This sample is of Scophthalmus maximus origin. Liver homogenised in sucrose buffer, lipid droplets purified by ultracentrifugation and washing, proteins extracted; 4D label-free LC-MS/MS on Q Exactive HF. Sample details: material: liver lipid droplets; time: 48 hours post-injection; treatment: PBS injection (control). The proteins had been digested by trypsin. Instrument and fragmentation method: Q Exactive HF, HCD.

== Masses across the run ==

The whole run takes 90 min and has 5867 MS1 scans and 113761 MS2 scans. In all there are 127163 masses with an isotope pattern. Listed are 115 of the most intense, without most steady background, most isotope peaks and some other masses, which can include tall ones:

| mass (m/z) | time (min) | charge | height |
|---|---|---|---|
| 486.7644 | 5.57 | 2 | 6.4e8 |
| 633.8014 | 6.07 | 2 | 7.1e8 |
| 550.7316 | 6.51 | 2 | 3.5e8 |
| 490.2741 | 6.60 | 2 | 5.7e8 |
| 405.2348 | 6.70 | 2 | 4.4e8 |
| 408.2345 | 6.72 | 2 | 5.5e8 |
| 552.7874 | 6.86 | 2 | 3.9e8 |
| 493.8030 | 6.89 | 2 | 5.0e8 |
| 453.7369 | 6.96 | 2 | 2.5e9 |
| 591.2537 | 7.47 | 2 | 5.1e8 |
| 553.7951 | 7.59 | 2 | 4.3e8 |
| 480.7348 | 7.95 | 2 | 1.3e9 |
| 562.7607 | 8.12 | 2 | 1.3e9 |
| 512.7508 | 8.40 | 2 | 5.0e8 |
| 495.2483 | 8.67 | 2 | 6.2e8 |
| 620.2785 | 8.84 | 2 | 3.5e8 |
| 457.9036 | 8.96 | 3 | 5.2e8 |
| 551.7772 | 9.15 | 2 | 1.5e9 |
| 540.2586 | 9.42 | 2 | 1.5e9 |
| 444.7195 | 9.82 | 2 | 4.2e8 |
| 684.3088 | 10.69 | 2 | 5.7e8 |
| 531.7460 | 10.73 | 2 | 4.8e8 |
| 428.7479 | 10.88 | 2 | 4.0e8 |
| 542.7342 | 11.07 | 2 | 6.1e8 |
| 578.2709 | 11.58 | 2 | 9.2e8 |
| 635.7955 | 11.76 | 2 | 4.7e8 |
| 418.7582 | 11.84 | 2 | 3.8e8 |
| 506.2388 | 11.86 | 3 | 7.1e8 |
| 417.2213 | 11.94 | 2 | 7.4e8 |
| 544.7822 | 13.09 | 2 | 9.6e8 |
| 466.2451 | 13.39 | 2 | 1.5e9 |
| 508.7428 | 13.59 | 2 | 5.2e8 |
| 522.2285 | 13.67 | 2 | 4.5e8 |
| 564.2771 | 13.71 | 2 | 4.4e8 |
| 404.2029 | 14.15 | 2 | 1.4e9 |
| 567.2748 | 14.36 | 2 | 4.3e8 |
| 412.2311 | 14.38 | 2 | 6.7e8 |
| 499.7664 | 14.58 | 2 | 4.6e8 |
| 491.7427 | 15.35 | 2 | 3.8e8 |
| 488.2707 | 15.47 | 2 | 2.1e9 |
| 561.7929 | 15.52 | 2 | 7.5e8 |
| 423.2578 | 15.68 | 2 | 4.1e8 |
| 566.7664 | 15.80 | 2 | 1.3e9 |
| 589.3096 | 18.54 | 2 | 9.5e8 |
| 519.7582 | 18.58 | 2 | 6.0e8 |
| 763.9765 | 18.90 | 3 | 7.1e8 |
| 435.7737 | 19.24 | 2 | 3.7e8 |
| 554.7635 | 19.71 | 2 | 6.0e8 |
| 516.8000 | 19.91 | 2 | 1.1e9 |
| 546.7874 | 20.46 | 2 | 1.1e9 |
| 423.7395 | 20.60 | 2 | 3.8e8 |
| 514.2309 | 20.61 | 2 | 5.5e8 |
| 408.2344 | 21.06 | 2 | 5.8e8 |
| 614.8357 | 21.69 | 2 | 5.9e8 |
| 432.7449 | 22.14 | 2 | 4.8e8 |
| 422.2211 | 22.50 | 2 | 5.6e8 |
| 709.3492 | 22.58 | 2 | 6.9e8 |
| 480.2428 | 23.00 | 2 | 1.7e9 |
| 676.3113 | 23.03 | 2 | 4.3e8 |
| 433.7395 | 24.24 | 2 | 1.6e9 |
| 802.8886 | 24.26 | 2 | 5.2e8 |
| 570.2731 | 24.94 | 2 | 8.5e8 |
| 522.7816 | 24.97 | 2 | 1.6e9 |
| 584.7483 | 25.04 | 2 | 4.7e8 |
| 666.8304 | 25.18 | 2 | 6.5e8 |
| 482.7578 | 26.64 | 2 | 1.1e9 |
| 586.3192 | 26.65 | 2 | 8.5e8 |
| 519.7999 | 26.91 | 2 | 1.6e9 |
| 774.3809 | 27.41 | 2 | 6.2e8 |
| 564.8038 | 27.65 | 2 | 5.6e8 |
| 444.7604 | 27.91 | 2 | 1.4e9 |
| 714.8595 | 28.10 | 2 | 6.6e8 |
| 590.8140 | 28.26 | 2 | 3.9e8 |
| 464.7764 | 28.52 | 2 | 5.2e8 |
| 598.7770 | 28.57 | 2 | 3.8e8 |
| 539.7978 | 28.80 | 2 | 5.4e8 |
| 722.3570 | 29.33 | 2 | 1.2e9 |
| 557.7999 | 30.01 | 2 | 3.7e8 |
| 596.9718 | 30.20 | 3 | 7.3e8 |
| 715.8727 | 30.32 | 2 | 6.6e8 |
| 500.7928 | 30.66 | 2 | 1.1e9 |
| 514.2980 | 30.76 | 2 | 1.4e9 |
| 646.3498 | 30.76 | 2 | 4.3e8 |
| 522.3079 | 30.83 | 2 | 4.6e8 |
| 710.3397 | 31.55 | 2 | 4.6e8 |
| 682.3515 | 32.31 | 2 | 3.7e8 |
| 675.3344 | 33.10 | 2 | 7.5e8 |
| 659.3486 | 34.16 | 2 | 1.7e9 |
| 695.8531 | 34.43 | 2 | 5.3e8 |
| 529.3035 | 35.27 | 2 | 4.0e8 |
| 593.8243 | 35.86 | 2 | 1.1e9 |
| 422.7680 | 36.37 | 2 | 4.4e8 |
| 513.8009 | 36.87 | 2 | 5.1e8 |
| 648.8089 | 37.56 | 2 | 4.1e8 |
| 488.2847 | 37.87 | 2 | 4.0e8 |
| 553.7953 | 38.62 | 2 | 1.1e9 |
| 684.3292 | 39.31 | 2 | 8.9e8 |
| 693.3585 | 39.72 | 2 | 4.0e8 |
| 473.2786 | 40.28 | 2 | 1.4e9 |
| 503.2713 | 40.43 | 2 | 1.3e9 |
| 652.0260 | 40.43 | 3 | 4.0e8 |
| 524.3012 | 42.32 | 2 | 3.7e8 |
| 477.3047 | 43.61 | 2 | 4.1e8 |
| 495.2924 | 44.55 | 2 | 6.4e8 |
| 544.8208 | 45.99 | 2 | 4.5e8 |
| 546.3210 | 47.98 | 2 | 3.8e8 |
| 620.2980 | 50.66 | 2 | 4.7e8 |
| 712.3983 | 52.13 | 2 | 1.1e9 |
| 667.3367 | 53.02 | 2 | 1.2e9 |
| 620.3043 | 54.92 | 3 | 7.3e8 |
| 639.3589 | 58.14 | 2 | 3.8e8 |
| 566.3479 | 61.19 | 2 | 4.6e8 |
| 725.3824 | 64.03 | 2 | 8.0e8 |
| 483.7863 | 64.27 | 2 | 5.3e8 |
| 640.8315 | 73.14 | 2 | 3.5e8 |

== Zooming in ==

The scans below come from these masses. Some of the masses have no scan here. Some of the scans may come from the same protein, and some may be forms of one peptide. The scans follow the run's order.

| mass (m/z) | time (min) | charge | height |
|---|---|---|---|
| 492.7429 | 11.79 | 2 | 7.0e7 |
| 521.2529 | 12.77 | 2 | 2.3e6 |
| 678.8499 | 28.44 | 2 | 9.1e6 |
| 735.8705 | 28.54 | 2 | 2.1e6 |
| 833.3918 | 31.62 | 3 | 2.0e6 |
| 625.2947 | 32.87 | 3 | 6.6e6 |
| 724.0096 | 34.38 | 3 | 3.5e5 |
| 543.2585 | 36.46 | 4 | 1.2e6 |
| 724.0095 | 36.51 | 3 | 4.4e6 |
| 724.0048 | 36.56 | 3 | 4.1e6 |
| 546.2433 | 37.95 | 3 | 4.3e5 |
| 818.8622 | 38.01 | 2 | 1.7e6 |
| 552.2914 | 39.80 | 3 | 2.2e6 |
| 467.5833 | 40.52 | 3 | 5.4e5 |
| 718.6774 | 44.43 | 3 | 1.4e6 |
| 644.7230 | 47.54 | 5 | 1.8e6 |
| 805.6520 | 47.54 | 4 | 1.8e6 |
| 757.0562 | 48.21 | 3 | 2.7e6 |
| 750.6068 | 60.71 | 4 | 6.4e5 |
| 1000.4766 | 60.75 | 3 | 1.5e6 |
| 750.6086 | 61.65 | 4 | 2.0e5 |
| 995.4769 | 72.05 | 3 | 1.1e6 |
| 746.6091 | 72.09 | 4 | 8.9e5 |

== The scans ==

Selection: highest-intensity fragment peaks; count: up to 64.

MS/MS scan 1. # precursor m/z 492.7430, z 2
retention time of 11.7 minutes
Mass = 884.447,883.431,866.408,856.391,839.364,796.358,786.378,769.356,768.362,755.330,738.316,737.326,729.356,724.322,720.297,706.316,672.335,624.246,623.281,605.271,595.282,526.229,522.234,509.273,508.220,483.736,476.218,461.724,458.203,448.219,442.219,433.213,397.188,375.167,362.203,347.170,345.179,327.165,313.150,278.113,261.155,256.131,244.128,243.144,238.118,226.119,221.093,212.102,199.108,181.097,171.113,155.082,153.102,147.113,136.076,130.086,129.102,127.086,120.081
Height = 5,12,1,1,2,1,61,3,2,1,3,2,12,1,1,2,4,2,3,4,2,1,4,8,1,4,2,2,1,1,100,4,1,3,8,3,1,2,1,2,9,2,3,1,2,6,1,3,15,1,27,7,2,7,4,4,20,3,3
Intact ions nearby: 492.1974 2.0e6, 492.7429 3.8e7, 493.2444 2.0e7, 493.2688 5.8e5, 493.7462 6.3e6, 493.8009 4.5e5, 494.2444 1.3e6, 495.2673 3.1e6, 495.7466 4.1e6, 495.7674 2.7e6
Peak assignments:
y1 147.113
y2 261.155
y3 362.203
y4 509.273
y5 672.335
y6 729.356
y7 786.378
y8 883.431
y8^2+ 442.219
b2 199.108
b3 256.131
b4 313.150
b5 476.218
b6 623.281
b7 724.322
y1-H2O 129.102
y1-NH3 130.086
y2-H2O 243.144
y2-NH3 244.128
y3-NH3 345.179
y7-H2O 768.362
y7-NH3 769.356
y8-NH3 866.408
y8-H2O^2+ 433.213
b2-H2O 181.097
b3-H2O 238.118
b5-H2O 458.203
b6-H2O 605.271
b7-H2O 706.316
a2 171.113
a5 448.219
precursor-H2O^2+ 483.736
int(PG-CO) 127.086
int(PG) 155.082
int(PGG) 212.102
int(GY) 221.093
int(GGY) 278.113
int(PGGY) 375.167
int(PGGYF) 522.234
int(YFTN) 526.229
immonium F 120.081
immonium Y 136.076
Best candidate: TPGGYFTNK - 0.99
Source protein: Alanine--glyoxylate aminotransferase (SMAX5B_005787, A0A2U9BJZ0)

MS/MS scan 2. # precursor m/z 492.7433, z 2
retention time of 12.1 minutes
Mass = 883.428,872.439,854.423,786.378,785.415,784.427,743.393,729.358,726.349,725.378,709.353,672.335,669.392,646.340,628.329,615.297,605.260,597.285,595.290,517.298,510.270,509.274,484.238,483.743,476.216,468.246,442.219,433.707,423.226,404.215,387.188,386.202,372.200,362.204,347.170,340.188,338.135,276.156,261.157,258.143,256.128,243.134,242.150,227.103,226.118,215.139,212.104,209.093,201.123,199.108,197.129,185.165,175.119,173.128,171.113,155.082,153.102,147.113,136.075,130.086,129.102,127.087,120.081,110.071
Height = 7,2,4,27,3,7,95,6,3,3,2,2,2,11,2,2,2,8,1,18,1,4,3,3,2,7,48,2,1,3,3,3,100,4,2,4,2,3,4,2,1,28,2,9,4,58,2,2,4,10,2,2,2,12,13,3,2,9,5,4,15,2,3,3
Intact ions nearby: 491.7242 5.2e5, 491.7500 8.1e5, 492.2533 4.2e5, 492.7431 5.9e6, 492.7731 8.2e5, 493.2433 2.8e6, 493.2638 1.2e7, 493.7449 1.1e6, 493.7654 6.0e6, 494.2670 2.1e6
The same precursor as scan 1 and at about the same time. Shared peaks include that scan's y2, y3, y4, y5, y6, y7, y8 and y8^2+.
Peak assignments:
y1 147.113
y2 261.157
y3 362.204
y4 509.274
y5 672.335
y6 729.358
y7 786.378
y8 883.428
y8^2+ 442.219
b2 199.108
b3 256.128
b5 476.216
y1-H2O 129.102
y1-NH3 130.086
y8-NH3^2+ 433.707
a2 171.113
precursor-H2O^2+ 483.743
int(PGG) 212.104
immonium F 120.081
immonium Y 136.075
Best candidate: TPGGYFTNK - 0.99
Source protein: Alanine--glyoxylate aminotransferase (SMAX5B_005787, A0A2U9BJZ0)

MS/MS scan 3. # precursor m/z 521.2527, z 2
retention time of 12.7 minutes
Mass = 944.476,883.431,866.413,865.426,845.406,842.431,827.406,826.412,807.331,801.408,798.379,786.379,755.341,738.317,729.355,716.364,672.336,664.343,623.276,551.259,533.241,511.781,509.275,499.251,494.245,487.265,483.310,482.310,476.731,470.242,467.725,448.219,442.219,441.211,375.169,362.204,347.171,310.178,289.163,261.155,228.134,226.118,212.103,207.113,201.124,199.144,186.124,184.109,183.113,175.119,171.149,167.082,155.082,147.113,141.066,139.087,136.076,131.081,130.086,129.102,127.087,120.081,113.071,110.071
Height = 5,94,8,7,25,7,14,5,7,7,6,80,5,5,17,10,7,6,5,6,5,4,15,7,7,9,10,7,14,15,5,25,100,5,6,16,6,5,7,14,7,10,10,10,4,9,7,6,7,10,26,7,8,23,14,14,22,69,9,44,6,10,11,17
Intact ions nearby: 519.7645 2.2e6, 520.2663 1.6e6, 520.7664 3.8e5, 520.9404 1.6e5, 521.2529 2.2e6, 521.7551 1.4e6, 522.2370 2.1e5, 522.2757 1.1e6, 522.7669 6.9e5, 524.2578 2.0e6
Against scan 2, this peptide measures about 57.02 Da heavier. Recurring here: that scan's y2, y3, y4, y5, y6, y7, y8 and y8^2+. Shifted by that mass: scan 2's b5 to 533.241.
Peak assignments:
y1 147.113
y2 261.155
y3 362.204
y4 509.275
y5 672.336
y6 729.355
y7 786.379
y8 883.431
y8^2+ 442.219
b5 533.241
y1-H2O 129.102
y1-NH3 130.086
y8-H2O 865.426
y8-NH3 866.413
a1 131.081
a2 228.134
int(PG-CO) 127.087
int(PG) 155.082
int(PGG) 212.103
int(PGGY) 375.169
immonium F 120.081
immonium Y 136.076
Best candidate: [Carbamidomethyl]-TPGGYFTNK - 0.90
Source protein: Alanine--glyoxylate aminotransferase (SMAX5B_005787, A0A2U9BJZ0)

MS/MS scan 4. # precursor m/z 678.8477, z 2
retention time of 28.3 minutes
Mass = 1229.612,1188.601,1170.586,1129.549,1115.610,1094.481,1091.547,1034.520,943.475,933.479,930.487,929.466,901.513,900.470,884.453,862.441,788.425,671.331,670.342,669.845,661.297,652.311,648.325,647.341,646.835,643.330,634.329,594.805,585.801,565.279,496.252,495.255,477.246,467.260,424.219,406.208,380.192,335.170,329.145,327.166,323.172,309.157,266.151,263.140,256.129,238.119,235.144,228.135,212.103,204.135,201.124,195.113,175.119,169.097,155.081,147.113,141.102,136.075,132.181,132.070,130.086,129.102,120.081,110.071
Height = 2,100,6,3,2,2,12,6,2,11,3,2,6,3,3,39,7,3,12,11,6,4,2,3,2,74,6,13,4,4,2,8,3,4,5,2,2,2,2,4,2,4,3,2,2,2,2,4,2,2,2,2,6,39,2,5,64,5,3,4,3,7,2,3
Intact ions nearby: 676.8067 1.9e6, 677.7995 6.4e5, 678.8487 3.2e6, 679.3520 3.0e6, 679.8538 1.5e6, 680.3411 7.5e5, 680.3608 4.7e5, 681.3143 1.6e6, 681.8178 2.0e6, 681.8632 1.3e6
Peak assignments:
y1 175.119
y5 652.311
y7 862.441
y8 933.479
y9 1034.520
y10 1091.547
y11 1188.601
y11^2+ 594.805
y12^2+ 643.330
b2 169.097
b3 266.151
b4 323.172
b5 424.219
b6 495.255
y11-H2O 1170.586
y11-H2O^2+ 585.801
y12-H2O^2+ 634.329
b5-H2O 406.208
b6-H2O 477.246
a2 141.102
a6 467.260
precursor-H2O^2+ 669.845
precursor-NH3^2+ 670.342
int(PG) 155.081
int(PP) 195.113
int(IS) 201.124
int(PGT-H2O) 238.119
int(PGT) 256.129
int(PGTA) 327.166
immonium F 120.081
Best candidate: APPGTAPISFNER - 0.99
Source protein: Alanine--glyoxylate aminotransferase (SMAX5B_005787, A0A2U9BJZ0)

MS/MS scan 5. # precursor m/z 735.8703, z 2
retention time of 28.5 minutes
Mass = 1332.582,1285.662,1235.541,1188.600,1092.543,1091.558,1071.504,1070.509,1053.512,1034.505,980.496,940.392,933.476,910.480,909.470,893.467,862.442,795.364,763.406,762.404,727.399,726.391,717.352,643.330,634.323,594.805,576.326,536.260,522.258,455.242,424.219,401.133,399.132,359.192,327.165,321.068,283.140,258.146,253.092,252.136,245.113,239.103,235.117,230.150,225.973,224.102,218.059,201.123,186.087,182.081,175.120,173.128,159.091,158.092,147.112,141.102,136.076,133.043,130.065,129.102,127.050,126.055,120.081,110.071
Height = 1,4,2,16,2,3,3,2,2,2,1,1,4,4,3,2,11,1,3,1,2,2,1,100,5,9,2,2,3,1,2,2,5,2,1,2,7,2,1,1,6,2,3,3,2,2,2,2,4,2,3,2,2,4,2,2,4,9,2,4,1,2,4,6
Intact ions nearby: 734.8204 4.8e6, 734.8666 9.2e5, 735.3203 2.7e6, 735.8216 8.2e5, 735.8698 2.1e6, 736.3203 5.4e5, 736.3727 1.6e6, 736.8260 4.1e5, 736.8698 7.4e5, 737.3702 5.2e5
Relative to scan 4, the neutral mass is about 114.05 Da heavier. Shared peaks include that scan's y1, y7, y8, y10, y11, y11^2+ and y12^2+. Moved by the same mass: scan 4's b2 to 283.140 (b3 here).
Peak assignments:
y1 175.120
y7 862.442
y8 933.476
y10 1091.558
y11 1188.600
y11^2+ 594.805
y12 1285.662
y12^2+ 643.330
b2 186.087
b3 283.140
y12-H2O^2+ 634.323
a2 158.092
int(IS-CO) 173.128
int(IS) 201.123
int(PPG) 252.136
int(PGTA) 327.165
int(PPGTA) 424.219
immonium F 120.081
Best candidate: NAPPGTAPISFNER - 0.90
Source protein: Alanine--glyoxylate aminotransferase (SMAX5B_005787, A0A2U9BJZ0)

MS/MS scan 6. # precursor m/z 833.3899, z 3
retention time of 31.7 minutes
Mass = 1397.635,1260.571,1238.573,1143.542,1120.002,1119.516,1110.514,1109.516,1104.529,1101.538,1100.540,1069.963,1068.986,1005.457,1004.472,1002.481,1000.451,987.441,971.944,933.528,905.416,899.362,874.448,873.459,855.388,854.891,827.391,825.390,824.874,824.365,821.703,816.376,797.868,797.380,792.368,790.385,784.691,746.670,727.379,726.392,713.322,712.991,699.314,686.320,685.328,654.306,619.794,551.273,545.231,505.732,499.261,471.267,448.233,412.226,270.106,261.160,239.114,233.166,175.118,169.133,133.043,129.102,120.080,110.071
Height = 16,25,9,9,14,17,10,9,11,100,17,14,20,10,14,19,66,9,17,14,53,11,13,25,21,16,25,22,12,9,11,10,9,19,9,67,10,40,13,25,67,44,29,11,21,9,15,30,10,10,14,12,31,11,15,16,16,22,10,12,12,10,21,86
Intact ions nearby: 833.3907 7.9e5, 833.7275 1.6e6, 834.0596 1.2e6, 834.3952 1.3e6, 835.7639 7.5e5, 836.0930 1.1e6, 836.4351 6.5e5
Peak assignments:
y1 175.118
y3 448.233
y7 790.385
y8 905.416
y9 1004.472
y10 1101.538
y10^2+ 551.273
y11 1238.573
y11^2+ 619.794
y18^2+ 971.944
y19^2+ 1000.451
y20^2+ 1068.986
y20^3+ 712.991
y21^2+ 1119.516
y21^3+ 746.670
b2 261.160
b4 499.261
b6 685.328
b10 987.441
b11 1100.540
b12 1260.571
b13 1397.635
b13^2+ 699.314
b15^2+ 797.380
b16^2+ 854.891
y16-NH3^2+ 855.388
y21-H2O^2+ 1110.514
a2 233.166
precursor-H2O^3+ 827.391
int(TH) 239.114
immonium H 110.071
immonium F 120.080
immonium C(cam) 133.043
y20^3+ isotope 713.322
Best candidate: FLTHGESSAGLC[Carbamidomethyl]HPVDGIGDIC[Carbamidomethyl]R - 0.99
Source protein: Alanine--glyoxylate aminotransferase (SMAX5B_005787, A0A2U9BJZ0)

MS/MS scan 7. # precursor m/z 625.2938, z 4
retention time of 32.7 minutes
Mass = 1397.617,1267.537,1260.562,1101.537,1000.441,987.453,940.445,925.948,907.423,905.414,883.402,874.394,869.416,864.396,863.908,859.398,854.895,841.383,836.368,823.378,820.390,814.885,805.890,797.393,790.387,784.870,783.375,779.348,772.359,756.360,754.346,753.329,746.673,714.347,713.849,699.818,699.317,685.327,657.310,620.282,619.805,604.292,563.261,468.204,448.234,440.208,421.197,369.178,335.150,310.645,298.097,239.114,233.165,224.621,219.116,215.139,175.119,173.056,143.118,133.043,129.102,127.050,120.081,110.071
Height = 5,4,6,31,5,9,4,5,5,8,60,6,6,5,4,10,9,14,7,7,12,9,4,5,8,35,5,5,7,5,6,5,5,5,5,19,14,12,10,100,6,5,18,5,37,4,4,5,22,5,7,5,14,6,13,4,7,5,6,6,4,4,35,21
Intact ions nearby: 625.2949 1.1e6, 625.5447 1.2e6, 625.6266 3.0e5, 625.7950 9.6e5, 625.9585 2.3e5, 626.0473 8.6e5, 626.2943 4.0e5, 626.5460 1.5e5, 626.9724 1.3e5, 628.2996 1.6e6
The same neutral mass as scan 6, in a different charge state. The peaks in common include scan 6's b16^2+, y1, y3, y7, y8, y10, y11^2+ and y21^3+.
Peak assignments:
y1 175.119
y2 335.150
y3 448.234
y3^2+ 224.621
y4 563.261
y5 620.282
y5^2+ 310.645
y7 790.387
y8 905.414
y10 1101.537
y11^2+ 619.805
y12^2+ 699.818
y13^2+ 756.360
y14^2+ 784.870
y15^2+ 820.390
y16^2+ 863.908
y17^2+ 907.423
y21^3+ 746.673
b6 685.327
b7 772.359
b8 859.398
b10 987.453
b12 1260.562
b13 1397.617
b13^2+ 699.317
b16^2+ 854.895
b17^2+ 883.402
b7-H2O 754.346
b8-H2O 841.383
b8-H2O^2+ 421.197
b17-H2O^2+ 874.394
a2 233.165
int(DG) 173.056
int(LT) 215.139
int(TH) 239.114
int(C[Carbamidomethyl]H) 298.097
int(PVDG) 369.178
int(GLC[Carbamidomethyl]H) 468.204
immonium H 110.071
immonium F 120.081
immonium C(cam) 133.043
Best candidate: FLTHGESSAGLC[Carbamidomethyl]HPVDGIGDIC[Carbamidomethyl]R - 0.99
Source protein: Alanine--glyoxylate aminotransferase (SMAX5B_005787, A0A2U9BJZ0)

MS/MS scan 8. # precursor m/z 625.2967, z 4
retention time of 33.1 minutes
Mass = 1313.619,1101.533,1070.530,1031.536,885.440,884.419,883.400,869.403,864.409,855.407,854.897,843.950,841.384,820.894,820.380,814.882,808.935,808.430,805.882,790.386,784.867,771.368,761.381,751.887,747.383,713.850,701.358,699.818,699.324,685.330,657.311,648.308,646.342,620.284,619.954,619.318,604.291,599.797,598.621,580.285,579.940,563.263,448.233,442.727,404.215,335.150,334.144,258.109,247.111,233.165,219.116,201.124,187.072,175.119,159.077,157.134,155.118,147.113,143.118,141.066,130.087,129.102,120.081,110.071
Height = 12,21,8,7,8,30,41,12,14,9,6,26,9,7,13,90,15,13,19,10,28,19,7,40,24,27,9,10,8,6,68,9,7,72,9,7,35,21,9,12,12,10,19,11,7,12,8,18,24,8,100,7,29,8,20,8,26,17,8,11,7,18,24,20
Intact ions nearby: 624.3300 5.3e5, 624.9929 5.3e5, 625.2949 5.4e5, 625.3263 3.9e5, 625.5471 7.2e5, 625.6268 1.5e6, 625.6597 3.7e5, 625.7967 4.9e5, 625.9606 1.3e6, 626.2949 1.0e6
The same neutral mass as scan 6, at another charge. The peaks in common include scan 6's b6, b13^2+, b16^2+, y1, y3, y7 and y10.
Peak assignments:
y1 175.119
y2 335.150
y3 448.233
y4 563.263
y5 620.284
y7 790.386
y10 1101.533
y12^2+ 699.818
y14^2+ 784.867
y15^2+ 820.380
y18^3+ 648.308
b6 685.330
b13^2+ 699.324
b16^2+ 854.897
b17^2+ 883.400
b8-H2O 841.384
a2 233.165
immonium H 110.071
immonium F 120.081
Best candidate: FLTHGESSAGLC[Carbamidomethyl]HPVDGIGDIC[Carbamidomethyl]R - 0.99
Source protein: Alanine--glyoxylate aminotransferase (SMAX5B_005787, A0A2U9BJZ0)

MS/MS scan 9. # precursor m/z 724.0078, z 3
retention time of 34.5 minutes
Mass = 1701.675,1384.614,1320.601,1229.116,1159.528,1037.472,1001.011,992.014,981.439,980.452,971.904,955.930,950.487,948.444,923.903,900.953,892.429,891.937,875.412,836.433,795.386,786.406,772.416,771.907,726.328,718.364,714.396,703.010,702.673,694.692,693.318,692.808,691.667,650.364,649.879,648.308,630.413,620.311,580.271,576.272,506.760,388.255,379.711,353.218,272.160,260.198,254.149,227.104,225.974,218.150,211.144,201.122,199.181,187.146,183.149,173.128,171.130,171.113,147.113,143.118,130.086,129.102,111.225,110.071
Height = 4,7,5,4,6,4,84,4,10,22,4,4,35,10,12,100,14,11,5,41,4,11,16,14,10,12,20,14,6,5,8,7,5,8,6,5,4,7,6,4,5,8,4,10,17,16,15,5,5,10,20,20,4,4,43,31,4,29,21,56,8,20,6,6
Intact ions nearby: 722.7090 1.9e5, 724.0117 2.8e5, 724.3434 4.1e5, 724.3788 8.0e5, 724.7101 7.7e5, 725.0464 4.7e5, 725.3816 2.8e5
Peak assignments:
y1 147.113
y2 260.198
y5 620.311
y11 1384.614
y11^2+ 692.808
y15^2+ 923.903
y16^2+ 980.452
b2 211.144
b7 786.406
b9^2+ 506.760
b10 1159.528
b10^2+ 580.271
b12^2+ 726.328
b16^2+ 955.930
y1-H2O 129.102
y1-NH3 130.086
y16-CH4SO^2+ 948.444
a2 183.149
precursor-CH4SO^3+ 702.673
immonium H 110.071
Best candidate: PIIGHMHPEM[Oxidation]YEVMNDIK - 0.98
Source protein: Alanine--glyoxylate aminotransferase (SMAX5B_005787, A0A2U9BJZ0)

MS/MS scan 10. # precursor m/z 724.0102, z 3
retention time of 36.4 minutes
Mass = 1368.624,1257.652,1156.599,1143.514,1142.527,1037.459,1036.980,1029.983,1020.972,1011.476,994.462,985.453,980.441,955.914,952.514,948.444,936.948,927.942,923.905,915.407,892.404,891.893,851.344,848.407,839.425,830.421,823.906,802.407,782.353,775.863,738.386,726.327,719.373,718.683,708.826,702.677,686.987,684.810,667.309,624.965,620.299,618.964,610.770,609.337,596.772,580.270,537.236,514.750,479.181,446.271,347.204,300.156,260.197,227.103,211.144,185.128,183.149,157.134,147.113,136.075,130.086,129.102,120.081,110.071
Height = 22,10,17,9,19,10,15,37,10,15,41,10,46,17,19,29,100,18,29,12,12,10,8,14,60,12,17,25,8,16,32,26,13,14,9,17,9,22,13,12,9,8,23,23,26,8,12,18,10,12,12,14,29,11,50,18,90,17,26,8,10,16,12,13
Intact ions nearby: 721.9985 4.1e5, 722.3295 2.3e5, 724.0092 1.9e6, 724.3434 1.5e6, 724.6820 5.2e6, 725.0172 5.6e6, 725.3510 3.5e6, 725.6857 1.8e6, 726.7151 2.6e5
The same precursor as scan 9, but 2 min later. A modification may sit on another residue here, which would move the fragments between the two sites. Recurring here: scan 9's b10^2+, b12^2+, b16^2+, y1, y2, y5, y15^2+ and y16^2+.
Peak assignments:
y1 147.113
y2 260.197
y5 620.299
y6 719.373
y7 848.407
y8 1011.476
y9 1142.527
y11 1368.624
y11^2+ 684.810
y15^2+ 923.905
y16^2+ 980.441
y17^2+ 1036.980
b2 211.144
b7 802.407
b9^2+ 514.750
b10^2+ 580.270
b12^2+ 726.327
b13^2+ 775.863
b16^2+ 955.914
y1-H2O 129.102
y1-NH3 130.086
y7-H2O 830.421
y8-NH3 994.462
y15-CH4SO^2+ 891.893
y16-CH4SO^2+ 948.444
a2 183.149
precursor-CH4SO^3+ 702.677
int(PE) 227.103
int(GHM[Oxidation]H) 479.181
immonium H 110.071
immonium Y 136.075
Best candidate: PIIGHM[Oxidation]HPEMYEVMNDIK - 0.98
Source protein: Alanine--glyoxylate aminotransferase (SMAX5B_005787, A0A2U9BJZ0)

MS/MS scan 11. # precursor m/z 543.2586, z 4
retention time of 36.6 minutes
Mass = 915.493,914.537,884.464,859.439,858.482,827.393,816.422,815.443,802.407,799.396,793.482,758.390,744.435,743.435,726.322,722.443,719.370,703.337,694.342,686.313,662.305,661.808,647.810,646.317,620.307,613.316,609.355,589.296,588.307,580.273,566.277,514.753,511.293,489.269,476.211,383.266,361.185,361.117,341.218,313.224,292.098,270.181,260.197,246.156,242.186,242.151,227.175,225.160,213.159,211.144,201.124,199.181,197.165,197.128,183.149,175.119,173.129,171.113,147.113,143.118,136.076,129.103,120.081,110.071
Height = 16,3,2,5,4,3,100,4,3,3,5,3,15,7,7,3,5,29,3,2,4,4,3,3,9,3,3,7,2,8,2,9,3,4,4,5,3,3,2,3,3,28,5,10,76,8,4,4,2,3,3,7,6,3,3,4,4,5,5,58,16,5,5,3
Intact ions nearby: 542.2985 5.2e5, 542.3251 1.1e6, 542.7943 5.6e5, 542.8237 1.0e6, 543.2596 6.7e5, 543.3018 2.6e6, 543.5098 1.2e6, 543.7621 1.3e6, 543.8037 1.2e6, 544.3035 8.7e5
The same neutral mass as scan 10, at another charge and at about the same time. Recurring here: that scan's b7, b9^2+, b10^2+, b12^2+, y1, y2, y5 and y6.
Peak assignments:
y1 147.113
y2 260.197
y4 489.269
y5 620.307
y6 719.370
b2 211.144
b7 802.407
b9^2+ 514.753
b10^2+ 580.273
b11^2+ 661.808
b12^2+ 726.322
y1-H2O 129.103
y2-H2O 242.186
a2 183.149
immonium H 110.071
immonium Y 136.076
b11^2+ isotope 662.305
Best candidate: PIIGHM[Oxidation]HPEMYEVMNDIK - 0.85
Source protein: Alanine--glyoxylate aminotransferase (SMAX5B_005787, A0A2U9BJZ0)

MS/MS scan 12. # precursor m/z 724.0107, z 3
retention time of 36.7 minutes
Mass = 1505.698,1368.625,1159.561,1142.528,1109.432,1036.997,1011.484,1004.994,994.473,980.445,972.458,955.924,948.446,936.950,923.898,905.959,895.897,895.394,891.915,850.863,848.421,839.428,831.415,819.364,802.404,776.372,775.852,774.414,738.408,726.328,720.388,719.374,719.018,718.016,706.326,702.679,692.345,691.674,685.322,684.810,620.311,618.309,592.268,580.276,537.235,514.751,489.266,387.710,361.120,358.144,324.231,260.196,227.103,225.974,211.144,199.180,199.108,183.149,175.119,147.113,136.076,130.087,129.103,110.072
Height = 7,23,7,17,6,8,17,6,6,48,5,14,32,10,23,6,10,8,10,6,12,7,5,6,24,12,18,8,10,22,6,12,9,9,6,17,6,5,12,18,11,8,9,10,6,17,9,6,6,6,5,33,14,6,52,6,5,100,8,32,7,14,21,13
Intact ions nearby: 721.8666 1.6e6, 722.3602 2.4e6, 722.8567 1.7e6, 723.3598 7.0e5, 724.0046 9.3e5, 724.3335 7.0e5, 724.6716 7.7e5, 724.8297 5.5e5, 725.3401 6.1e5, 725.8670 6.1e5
Same precursor as scan 10 and at about the same time. The peaks in common include that scan's y7, y8, y9, y11, y11^2+, y15^2+, y16^2+ and y17^2+.
Peak assignments:
y1 147.113
y2 260.196
y4 489.266
y5 620.311
y6 719.374
y7 848.421
y8 1011.484
y9 1142.528
y11 1368.625
y11^2+ 684.810
y12 1505.698
y14^2+ 895.394
y15^2+ 923.898
y16^2+ 980.445
y17^2+ 1036.997
b2 211.144
b3 324.231
b7 802.404
b9^2+ 514.751
b10 1159.561
b10^2+ 580.276
b12^2+ 726.328
b13^2+ 775.852
b16^2+ 955.924
y1-H2O 129.103
y1-NH3 130.087
y8-NH3 994.473
y16-CH4SO^2+ 948.446
y17-CH4SO^2+ 1004.994
b7-CH4SO 738.408
a2 183.149
a7 774.414
precursor-CH4SO^3+ 702.679
precursor-H2O^3+ 718.016
int(PE-CO) 199.108
int(PE) 227.103
int(PEM) 358.144
int(MND) 361.120
immonium H 110.072
immonium Y 136.076
y14^2+ isotope 895.897
Best candidate: PIIGHM[Oxidation]HPEMYEVMNDIK - 0.98
Source protein: Alanine--glyoxylate aminotransferase (SMAX5B_005787, A0A2U9BJZ0)

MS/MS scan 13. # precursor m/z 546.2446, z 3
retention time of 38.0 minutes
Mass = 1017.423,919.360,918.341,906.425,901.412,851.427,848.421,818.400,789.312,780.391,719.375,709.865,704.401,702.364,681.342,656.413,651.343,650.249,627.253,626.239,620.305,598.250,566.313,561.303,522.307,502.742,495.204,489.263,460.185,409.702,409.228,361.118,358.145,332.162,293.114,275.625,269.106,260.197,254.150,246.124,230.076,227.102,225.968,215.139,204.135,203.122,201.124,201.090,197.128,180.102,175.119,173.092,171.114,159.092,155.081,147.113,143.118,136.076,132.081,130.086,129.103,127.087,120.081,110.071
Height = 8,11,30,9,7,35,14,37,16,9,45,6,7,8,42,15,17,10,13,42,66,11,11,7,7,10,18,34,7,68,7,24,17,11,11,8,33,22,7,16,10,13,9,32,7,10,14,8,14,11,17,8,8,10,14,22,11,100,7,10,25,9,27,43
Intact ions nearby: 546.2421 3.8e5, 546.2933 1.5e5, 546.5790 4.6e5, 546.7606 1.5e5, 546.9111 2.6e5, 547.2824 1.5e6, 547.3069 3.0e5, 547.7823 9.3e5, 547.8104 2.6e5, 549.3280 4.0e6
Compared with scan 9, the neutral mass is about 533.29 Da lighter. Shared peaks include scan 9's y1, y2 and y5. Shifted by that mass: that scan's b10 to 626.239 (b5 here).
Peak assignments:
y1 147.113
y2 260.197
y4 489.263
y5 620.305
y6 719.375
y7 848.421
b2 269.106
b4 495.204
b5 626.239
b6 789.312
b7 918.341
b8 1017.423
y1-H2O 129.103
y1-NH3 130.086
a5 598.250
int(PE) 227.102
int(ND) 230.076
int(YE) 293.114
int(PEM) 358.145
int(MND) 361.118
int(VMND) 460.185
int(PEMYE) 650.249
immonium H 110.071
immonium Y 136.076
Best candidate: MHPEMYEVMNDIK - 0.99
Source protein: Alanine--glyoxylate aminotransferase (SMAX5B_005787, A0A2U9BJZ0)

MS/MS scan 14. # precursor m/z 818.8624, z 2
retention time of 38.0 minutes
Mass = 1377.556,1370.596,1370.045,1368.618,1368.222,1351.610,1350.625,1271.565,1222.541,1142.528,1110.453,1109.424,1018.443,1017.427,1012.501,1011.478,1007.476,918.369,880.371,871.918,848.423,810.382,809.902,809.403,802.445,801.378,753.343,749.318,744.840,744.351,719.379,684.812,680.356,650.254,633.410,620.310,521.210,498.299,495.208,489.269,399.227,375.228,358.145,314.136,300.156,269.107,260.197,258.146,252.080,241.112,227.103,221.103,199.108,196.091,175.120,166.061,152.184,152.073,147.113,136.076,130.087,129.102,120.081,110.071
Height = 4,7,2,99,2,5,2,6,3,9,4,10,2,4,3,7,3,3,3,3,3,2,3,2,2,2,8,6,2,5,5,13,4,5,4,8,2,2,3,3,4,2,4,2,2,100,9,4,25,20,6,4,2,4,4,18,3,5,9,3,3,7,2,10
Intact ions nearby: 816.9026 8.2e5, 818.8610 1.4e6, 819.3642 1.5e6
Same neutral mass as scan 13, at another charge and at about the same time. Recurring here: scan 13's b4, b8, y1, y2, y4, y5, y6 and y7.
Peak assignments:
y1 147.113
y2 260.197
y3 375.228
y4 489.269
y5 620.310
y6 719.379
y7 848.423
y8 1011.478
y9 1142.528
y10 1271.565
y11 1368.618
y11^2+ 684.812
y12^2+ 753.343
b2 269.107
b4 495.208
b8 1017.427
y1-H2O 129.102
y1-NH3 130.087
y11-H2O 1350.625
y11-NH3 1351.610
y12-H2O^2+ 744.351
y12-NH3^2+ 744.840
a2 241.112
int(PE-CO) 199.108
int(PE) 227.103
int(PEM) 358.145
int(PEMY) 521.210
int(PEMYE) 650.254
int(PEMYEV) 749.318
immonium H 110.071
immonium Y 136.076
Best candidate: MHPEMYEVMNDIK - 0.99
Source protein: Alanine--glyoxylate aminotransferase (SMAX5B_005787, A0A2U9BJZ0)

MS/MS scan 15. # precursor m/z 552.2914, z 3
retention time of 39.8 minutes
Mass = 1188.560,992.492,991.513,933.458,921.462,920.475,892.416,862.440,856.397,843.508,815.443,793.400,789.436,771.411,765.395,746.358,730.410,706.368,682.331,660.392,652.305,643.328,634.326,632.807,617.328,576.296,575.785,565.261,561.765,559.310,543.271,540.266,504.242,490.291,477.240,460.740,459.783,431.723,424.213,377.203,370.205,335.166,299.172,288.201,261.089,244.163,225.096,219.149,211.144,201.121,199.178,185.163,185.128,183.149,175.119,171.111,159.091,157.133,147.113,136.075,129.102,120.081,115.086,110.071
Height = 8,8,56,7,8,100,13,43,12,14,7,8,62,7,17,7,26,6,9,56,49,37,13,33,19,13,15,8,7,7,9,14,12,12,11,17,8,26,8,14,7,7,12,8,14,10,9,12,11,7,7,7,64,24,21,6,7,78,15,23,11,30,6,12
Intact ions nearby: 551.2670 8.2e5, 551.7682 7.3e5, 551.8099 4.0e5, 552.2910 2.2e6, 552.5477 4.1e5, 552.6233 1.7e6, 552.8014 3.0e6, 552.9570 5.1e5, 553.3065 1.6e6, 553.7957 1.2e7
Against scan 5, this peptide measures about 184.13 Da heavier. Recurring here: that scan's y1, y7 and y12^2+. Shifted by that mass: that scan's b2 to 370.205 (b4 here).
Peak assignments:
y1 175.119
y5 652.305
y6 765.395
y7 862.440
y7^2+ 431.723
y12^2+ 643.328
b2 185.128
b3 299.172
b4 370.205
y12-H2O^2+ 634.326
a2 157.133
immonium F 120.081
Best candidate: ALNAPPGTAPISFNER - 0.90
Source protein: Alanine--glyoxylate aminotransferase (SMAX5B_005787, A0A2U9BJZ0)

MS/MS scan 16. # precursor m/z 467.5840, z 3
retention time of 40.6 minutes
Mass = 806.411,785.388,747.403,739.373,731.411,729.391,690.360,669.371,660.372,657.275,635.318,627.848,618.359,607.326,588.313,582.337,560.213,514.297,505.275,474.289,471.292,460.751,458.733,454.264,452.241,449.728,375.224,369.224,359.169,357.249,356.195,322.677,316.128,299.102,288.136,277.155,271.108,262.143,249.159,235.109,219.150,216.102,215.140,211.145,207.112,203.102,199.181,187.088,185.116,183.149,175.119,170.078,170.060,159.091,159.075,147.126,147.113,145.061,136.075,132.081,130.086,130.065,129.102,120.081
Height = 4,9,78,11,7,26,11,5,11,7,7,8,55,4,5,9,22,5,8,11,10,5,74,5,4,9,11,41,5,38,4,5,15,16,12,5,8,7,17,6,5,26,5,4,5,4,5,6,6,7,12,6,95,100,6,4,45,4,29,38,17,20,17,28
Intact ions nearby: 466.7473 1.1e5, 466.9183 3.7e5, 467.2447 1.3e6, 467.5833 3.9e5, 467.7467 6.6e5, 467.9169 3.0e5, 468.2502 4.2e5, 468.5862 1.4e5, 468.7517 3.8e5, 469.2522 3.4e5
Peak assignments:
y1 175.119
y3 369.224
y3^2+ 185.116
y5 582.337
y6 669.371
y9^2+ 460.751
b2 277.155
b6 635.318
y8-NH3 806.411
y9-NH3^2+ 452.241
a2 249.159
a6 607.326
immonium F 120.081
immonium Y 136.075
Best candidate: YLFGPGPSNVPPR - 0.99
Source protein: Alanine--glyoxylate aminotransferase (SMAX5B_005787, A0A2U9BJZ0)
Another precursor seems to contribute: WEFNPIK, 2+, precursor 467.25. Ions: y1 147.113, b2 316.128, y3 357.249, y4 471.292, y5 618.359, y6 747.403

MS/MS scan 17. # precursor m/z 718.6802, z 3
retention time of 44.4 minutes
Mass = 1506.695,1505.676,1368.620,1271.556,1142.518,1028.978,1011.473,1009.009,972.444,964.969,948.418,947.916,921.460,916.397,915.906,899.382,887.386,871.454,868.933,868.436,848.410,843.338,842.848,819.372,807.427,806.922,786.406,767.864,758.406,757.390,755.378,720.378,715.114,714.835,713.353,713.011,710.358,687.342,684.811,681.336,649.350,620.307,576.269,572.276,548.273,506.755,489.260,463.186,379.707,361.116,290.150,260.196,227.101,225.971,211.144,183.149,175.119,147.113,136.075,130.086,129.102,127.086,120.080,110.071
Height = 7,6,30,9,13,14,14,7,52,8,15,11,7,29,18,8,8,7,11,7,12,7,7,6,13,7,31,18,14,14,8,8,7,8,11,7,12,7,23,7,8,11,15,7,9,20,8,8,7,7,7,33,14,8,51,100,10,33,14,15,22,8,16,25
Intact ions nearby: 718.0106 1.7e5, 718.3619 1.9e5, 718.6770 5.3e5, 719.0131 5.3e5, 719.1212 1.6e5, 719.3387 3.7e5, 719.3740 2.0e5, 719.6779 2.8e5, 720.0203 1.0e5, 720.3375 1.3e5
Against scan 9, this peptide measures about 15.98 Da lighter. Shared peaks include that scan's b2, b7, b9^2+, y1, y2 and y5. Moved by the same mass, divided by the ion's charge: scan 9's b10^2+ to 572.276, y11 to 1368.620, y11^2+ to 684.811, y15^2+ to 915.906, y16^2+ to 972.444.
Peak assignments:
y1 147.113
y2 260.196
y4 489.260
y5 620.307
y7 848.410
y8 1011.473
y9 1142.518
y10 1271.556
y11 1368.620
y11^2+ 684.811
y12 1505.676
y14^2+ 887.386
y15^2+ 915.906
y16^2+ 972.444
y17^2+ 1028.978
b2 211.144
b6 649.350
b7 786.406
b9^2+ 506.755
b10^2+ 572.276
b13^2+ 767.864
b16^2+ 947.916
y1-H2O 129.102
y1-NH3 130.086
a2 183.149
precursor-NH3^3+ 713.011
int(PE) 227.101
int(MND) 361.116
int(GHMH) 463.186
immonium H 110.071
immonium Y 136.075
b16^2+ isotope 948.418
Best candidate: PIIGHMHPEMYEVMNDIK - 0.99
Source protein: Alanine--glyoxylate aminotransferase (SMAX5B_005787, A0A2U9BJZ0)

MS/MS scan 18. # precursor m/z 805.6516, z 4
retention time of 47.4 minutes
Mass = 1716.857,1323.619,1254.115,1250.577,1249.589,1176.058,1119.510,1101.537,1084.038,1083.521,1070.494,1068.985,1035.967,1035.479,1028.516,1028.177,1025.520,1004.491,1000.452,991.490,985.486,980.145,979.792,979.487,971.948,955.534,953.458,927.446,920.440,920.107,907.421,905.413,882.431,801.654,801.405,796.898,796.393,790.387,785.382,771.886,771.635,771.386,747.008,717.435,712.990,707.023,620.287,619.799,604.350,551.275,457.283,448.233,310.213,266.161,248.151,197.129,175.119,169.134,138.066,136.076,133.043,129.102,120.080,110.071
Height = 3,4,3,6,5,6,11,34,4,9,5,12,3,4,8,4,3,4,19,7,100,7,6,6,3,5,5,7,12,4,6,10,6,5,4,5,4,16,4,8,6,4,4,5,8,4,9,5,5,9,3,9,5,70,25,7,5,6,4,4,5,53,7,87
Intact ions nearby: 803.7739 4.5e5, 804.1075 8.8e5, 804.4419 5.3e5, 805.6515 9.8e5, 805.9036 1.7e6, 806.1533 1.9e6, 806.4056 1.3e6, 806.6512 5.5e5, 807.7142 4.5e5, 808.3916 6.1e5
Compared with scan 8, this peptide measures about 721.42 Da heavier. Recurring here: scan 8's y1, y3, y5, y7 and y10.
Peak assignments:
y1 175.119
y3 448.233
y5 620.287
y7 790.387
y8 905.413
y9 1004.491
y10 1101.537
y10^2+ 551.275
y11^2+ 619.799
y17^2+ 907.421
y18^2+ 971.948
y19^2+ 1000.452
y20^2+ 1068.985
y20^3+ 712.990
y21^2+ 1119.510
y22^2+ 1176.058
y23^2+ 1249.589
y25^3+ 920.107
y27^3+ 985.486
y28^3+ 1028.177
y28^4+ 771.386
b2 266.161
b18^2+ 991.490
b19^3+ 707.023
y10-H2O 1083.521
b2-H2O 248.151
precursor-NH3^4+ 801.405
int(PV-CO) 169.134
int(PV) 197.129
int(PVL) 310.213
int(PVLF) 457.283
int(PVLFF) 604.350
int(PVLFFL) 717.435
immonium H 110.071
immonium F 120.080
immonium C(cam) 133.043
y28^4+ isotope 771.635
y28^4+ 2nd isotope 771.886
precursor-NH3^4+ isotope 801.654
y25^3+ isotope 920.440
y28^3+ isotope 1028.516
Best candidate: HKPVLFFLTHGESSAGLC[Carbamidomethyl]HPVDGIGDIC[Carbamidomethyl]R - 0.99
Source protein: Alanine--glyoxylate aminotransferase (SMAX5B_005787, A0A2U9BJZ0)

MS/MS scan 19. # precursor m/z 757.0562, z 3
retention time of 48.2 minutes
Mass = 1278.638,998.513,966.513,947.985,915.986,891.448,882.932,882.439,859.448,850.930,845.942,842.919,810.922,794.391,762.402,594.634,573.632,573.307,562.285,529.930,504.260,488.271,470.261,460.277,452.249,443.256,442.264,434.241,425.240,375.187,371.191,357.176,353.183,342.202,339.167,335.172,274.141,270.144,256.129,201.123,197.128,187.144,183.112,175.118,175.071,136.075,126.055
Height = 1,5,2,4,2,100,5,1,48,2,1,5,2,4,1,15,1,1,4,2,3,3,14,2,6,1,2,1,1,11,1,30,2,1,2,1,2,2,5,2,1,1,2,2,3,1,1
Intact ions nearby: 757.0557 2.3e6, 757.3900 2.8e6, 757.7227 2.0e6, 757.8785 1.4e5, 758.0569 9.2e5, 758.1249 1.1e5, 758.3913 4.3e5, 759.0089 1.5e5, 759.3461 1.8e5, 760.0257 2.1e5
Peak assignments:
y1 175.118
y4 504.260
y13^2+ 794.391
y14^2+ 842.919
y15^2+ 891.448
y16^2+ 947.985
y17^2+ 998.513
b2 175.071
b3 274.141
b4 375.187
b5 488.271
y14-CH4SO^2+ 810.922
y15-CH4SO^2+ 859.448
y15-H2O^2+ 882.439
y15-NH3^2+ 882.932
y16-CH4SO^2+ 915.986
y17-CH4SO^2+ 966.513
b3-H2O 256.129
b4-H2O 357.176
b5-H2O 470.261
a5 460.277
int(VT-H2O) 183.112
int(VT) 201.123
Best candidate: SSVTIPPPAC[Carbamidomethyl]M[Oxidation]LRPLETPMR - 0.65; alternatively SSVTIPPPAC[Carbamidomethyl]MLRPLETPM[Oxidation]R - 0.10; alternatively SSVTIPPPAC[Carbamidomethyl]MLRP[Oxidation]LETPMR - 0.10
Source protein: Alanine--glyoxylate aminotransferase (SMAX5B_005787, A0A2U9BJZ0)

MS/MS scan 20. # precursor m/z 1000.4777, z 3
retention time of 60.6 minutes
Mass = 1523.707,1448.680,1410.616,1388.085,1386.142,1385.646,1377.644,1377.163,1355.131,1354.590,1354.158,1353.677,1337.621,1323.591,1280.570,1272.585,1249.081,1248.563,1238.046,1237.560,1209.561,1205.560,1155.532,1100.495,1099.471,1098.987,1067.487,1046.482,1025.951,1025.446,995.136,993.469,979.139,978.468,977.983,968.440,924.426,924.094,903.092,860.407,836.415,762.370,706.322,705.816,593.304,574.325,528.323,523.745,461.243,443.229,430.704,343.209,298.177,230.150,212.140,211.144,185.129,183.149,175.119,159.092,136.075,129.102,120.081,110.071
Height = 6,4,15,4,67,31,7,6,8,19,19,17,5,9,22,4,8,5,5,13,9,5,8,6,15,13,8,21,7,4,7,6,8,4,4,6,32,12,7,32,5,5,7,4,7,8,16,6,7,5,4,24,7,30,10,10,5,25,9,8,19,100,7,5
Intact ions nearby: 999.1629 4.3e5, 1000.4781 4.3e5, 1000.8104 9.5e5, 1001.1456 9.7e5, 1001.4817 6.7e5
Peak assignments:
y1 175.119
y3 343.209
y5 528.323
y8 860.407
y8^2+ 430.704
y9 1046.482
y9^2+ 523.745
y10 1209.561
y11 1323.591
y12 1410.616
y12^2+ 705.816
y13 1523.707
y13^2+ 762.370
y17^2+ 1025.446
y18^2+ 1098.987
y19^2+ 1155.532
y21^2+ 1280.570
y23^2+ 1385.646
y23^3+ 924.094
b2 230.150
b23^2+ 1377.644
y21-CH4SO^2+ 1248.563
b2-H2O 212.140
precursor-CH4SO^3+ 979.139
int(PIS) 298.177
int(PISY) 461.243
int(PISYL) 574.325
immonium F 120.081
immonium Y 136.075
immonium W 159.092
y12^2+ isotope 706.322
y23^3+ isotope 924.426
y17^2+ isotope 1025.951
y23^2+ isotope 1386.142
Best candidate: TKPISYLFDM[Oxidation]TYLSNYWGC[Carbamidomethyl]DGKPAR - 0.99
Source protein: Alanine--glyoxylate aminotransferase (SMAX5B_005787, A0A2U9BJZ0)

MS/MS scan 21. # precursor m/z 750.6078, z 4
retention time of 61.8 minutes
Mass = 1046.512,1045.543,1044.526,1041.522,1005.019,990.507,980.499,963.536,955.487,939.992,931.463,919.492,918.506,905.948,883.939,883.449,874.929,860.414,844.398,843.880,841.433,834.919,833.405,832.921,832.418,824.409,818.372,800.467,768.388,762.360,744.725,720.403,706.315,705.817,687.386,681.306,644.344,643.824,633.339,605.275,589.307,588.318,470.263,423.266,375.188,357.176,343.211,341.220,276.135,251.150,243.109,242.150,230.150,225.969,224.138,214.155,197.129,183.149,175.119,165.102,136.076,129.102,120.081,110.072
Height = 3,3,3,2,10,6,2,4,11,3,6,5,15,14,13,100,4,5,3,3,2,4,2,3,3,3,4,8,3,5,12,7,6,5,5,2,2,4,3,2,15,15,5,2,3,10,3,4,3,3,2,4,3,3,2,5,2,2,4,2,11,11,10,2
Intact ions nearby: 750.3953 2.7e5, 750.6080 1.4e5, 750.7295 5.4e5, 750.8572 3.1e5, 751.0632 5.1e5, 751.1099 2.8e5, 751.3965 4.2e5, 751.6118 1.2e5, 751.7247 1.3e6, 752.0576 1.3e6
Same neutral mass as scan 20, at another charge. Shared peaks include scan 20's b2, y1, y3, y8, y12^2+ and y13^2+.
Peak assignments:
y1 175.119
y3 343.211
y8 860.414
y10^2+ 605.275
y12^2+ 705.817
y13^2+ 762.360
y14^2+ 843.880
b2 230.150
b4-NH3 423.266
immonium F 120.081
immonium Y 136.076
y12^2+ isotope 706.315
Best candidate: TKPISYLFDM[Oxidation]TYLSNYWGC[Carbamidomethyl]DGKPAR - 0.90
Source protein: Alanine--glyoxylate aminotransferase (SMAX5B_005787, A0A2U9BJZ0)

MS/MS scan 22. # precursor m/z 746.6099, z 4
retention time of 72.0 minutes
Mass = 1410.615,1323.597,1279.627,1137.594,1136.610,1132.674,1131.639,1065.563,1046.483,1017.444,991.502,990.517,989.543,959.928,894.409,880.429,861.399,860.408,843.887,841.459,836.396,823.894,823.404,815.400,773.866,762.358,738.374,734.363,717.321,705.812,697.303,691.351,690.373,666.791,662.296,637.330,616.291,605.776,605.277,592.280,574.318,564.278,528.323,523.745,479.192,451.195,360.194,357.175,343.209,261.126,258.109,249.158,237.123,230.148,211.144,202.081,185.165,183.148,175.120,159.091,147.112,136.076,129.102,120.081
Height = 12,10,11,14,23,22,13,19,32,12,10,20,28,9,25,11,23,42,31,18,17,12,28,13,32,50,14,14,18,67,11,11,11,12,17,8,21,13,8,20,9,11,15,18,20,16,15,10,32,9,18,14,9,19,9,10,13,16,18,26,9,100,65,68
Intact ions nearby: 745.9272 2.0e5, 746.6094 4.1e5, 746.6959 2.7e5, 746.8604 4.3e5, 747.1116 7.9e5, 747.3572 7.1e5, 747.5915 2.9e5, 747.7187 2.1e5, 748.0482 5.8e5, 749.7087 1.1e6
Relative to scan 21, the neutral mass is about 15.99 Da lighter. Recurring here: scan 21's b2, y1, y3, y8, y10^2+, y12^2+, y13^2+ and y14^2+.
Peak assignments:
y1 175.120
y3 343.209
y5 528.323
y8 860.408
y9 1046.483
y9^2+ 523.745
y10^2+ 605.277
y11 1323.597
y11^2+ 662.296
y12 1410.615
y12^2+ 705.812
y13^2+ 762.358
y14^2+ 843.887
y15^2+ 894.409
y16^2+ 959.928
y17^2+ 1017.444
b2 230.148
b6 690.373
b9 1065.563
y12-NH3^2+ 697.303
b11-H2O 1279.627
int(PI-CO) 183.148
int(SN) 202.081
int(PI) 211.144
immonium F 120.081
immonium Y 136.076
immonium W 159.091
Best candidate: TKPISYLFDMTYLSNYWGC[Carbamidomethyl]DGKPAR - 0.99
Source protein: Alanine--glyoxylate aminotransferase (SMAX5B_005787, A0A2U9BJZ0)

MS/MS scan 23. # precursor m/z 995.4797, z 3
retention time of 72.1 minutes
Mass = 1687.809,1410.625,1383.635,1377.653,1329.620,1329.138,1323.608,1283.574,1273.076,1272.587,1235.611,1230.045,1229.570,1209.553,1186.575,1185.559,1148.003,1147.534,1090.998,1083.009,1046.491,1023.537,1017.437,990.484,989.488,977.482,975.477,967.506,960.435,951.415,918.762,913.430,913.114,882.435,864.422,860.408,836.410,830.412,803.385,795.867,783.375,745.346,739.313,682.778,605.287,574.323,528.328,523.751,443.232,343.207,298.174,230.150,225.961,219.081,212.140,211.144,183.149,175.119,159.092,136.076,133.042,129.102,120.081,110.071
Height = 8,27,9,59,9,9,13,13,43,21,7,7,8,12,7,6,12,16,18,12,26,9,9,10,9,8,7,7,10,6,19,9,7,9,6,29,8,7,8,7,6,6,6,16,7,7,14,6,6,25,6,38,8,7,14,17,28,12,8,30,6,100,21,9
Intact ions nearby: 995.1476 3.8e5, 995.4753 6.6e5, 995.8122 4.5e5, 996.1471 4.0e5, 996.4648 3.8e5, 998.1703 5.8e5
Peak assignments:
y1 175.119
y3 343.207
y5 528.328
y7 803.385
y8 860.408
y9 1046.491
y9^2+ 523.751
y10 1209.553
y10^2+ 605.287
y11 1323.608
y12 1410.625
y17^2+ 1017.437
y18^2+ 1090.998
y19^2+ 1147.534
y21^2+ 1272.587
y23^2+ 1377.653
y23^3+ 918.762
b2 230.150
y16-NH3^2+ 951.415
b2-H2O 212.140
int(PI-CO) 183.149
int(PI) 211.144
int(PISYL) 574.323
immonium F 120.081
immonium C(cam) 133.042
immonium Y 136.076
immonium W 159.092
Best candidate: TKPISYLFDMTYLSNYWGC[Carbamidomethyl]DGKPAR picked at isotope +1 - 0.99
Source protein: Alanine--glyoxylate aminotransferase (SMAX5B_005787, A0A2U9BJZ0)

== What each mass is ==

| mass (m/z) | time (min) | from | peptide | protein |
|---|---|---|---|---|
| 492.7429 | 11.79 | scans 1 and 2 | TPGGYFTNK | Alanine--glyoxylate aminotransferase (A0A2U9BJZ0) |
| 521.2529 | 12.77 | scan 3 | [Carbamidomethyl]-TPGGYFTNK | Alanine--glyoxylate aminotransferase (A0A2U9BJZ0) |
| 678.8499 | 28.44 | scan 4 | APPGTAPISFNER | Alanine--glyoxylate aminotransferase (A0A2U9BJZ0) |
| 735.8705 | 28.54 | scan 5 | NAPPGTAPISFNER | Alanine--glyoxylate aminotransferase (A0A2U9BJZ0) |
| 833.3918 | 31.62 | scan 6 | FLTHGESSAGLC[Carbamidomethyl]HPVDGIGDIC[Carbamidomethyl]R | Alanine--glyoxylate aminotransferase (A0A2U9BJZ0) |
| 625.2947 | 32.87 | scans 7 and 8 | FLTHGESSAGLC[Carbamidomethyl]HPVDGIGDIC[Carbamidomethyl]R | Alanine--glyoxylate aminotransferase (A0A2U9BJZ0) |
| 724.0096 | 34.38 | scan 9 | PIIGHMHPEM[Oxidation]YEVMNDIK | Alanine--glyoxylate aminotransferase (A0A2U9BJZ0) |
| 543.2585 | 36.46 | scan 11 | PIIGHM[Oxidation]HPEMYEVMNDIK | Alanine--glyoxylate aminotransferase (A0A2U9BJZ0) |
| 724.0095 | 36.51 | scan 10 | PIIGHM[Oxidation]HPEMYEVMNDIK | Alanine--glyoxylate aminotransferase (A0A2U9BJZ0) |
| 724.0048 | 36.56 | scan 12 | PIIGHM[Oxidation]HPEMYEVMNDIK | Alanine--glyoxylate aminotransferase (A0A2U9BJZ0) |
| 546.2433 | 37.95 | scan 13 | MHPEMYEVMNDIK | Alanine--glyoxylate aminotransferase (A0A2U9BJZ0) |
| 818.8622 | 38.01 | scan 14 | MHPEMYEVMNDIK | Alanine--glyoxylate aminotransferase (A0A2U9BJZ0) |
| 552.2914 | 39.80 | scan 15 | ALNAPPGTAPISFNER | Alanine--glyoxylate aminotransferase (A0A2U9BJZ0) |
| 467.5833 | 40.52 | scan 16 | YLFGPGPSNVPPR | Alanine--glyoxylate aminotransferase (A0A2U9BJZ0) |
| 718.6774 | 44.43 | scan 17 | PIIGHMHPEMYEVMNDIK | Alanine--glyoxylate aminotransferase (A0A2U9BJZ0) |
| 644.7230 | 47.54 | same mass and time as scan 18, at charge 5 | HKPVLFFLTHGESSAGLC[Carbamidomethyl]HPVDGIGDIC[Carbamidomethyl]R | Alanine--glyoxylate aminotransferase (A0A2U9BJZ0) |
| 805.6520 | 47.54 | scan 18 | HKPVLFFLTHGESSAGLC[Carbamidomethyl]HPVDGIGDIC[Carbamidomethyl]R | Alanine--glyoxylate aminotransferase (A0A2U9BJZ0) |
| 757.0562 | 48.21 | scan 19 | SSVTIPPPAC[Carbamidomethyl]M[Oxidation]LRPLETPMR (site uncertain) | Alanine--glyoxylate aminotransferase (A0A2U9BJZ0) |
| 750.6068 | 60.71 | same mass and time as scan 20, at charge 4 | TKPISYLFDM[Oxidation]TYLSNYWGC[Carbamidomethyl]DGKPAR | Alanine--glyoxylate aminotransferase (A0A2U9BJZ0) |
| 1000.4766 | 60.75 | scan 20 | TKPISYLFDM[Oxidation]TYLSNYWGC[Carbamidomethyl]DGKPAR | Alanine--glyoxylate aminotransferase (A0A2U9BJZ0) |
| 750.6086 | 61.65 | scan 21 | TKPISYLFDM[Oxidation]TYLSNYWGC[Carbamidomethyl]DGKPAR | Alanine--glyoxylate aminotransferase (A0A2U9BJZ0) |
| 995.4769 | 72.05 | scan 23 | TKPISYLFDMTYLSNYWGC[Carbamidomethyl]DGKPAR picked at isotope +1 | Alanine--glyoxylate aminotransferase (A0A2U9BJZ0) |
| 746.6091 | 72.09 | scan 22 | TKPISYLFDMTYLSNYWGC[Carbamidomethyl]DGKPAR | Alanine--glyoxylate aminotransferase (A0A2U9BJZ0) |

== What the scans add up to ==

- Scans 1, 2, 3, 4, 5, 6, 7, 8, 9, 10, 11, 12, 13, 14, 15, 16, 17, 18, 19, 20, 21, 22 and 23: 11 peptides of Alanine--glyoxylate aminotransferase (SMAX5B_005787, A0A2U9BJZ0). These scans cover residues 60-92, 100-117, 185-193, 202-230, 266-281 and 291-315 of its 449 residues.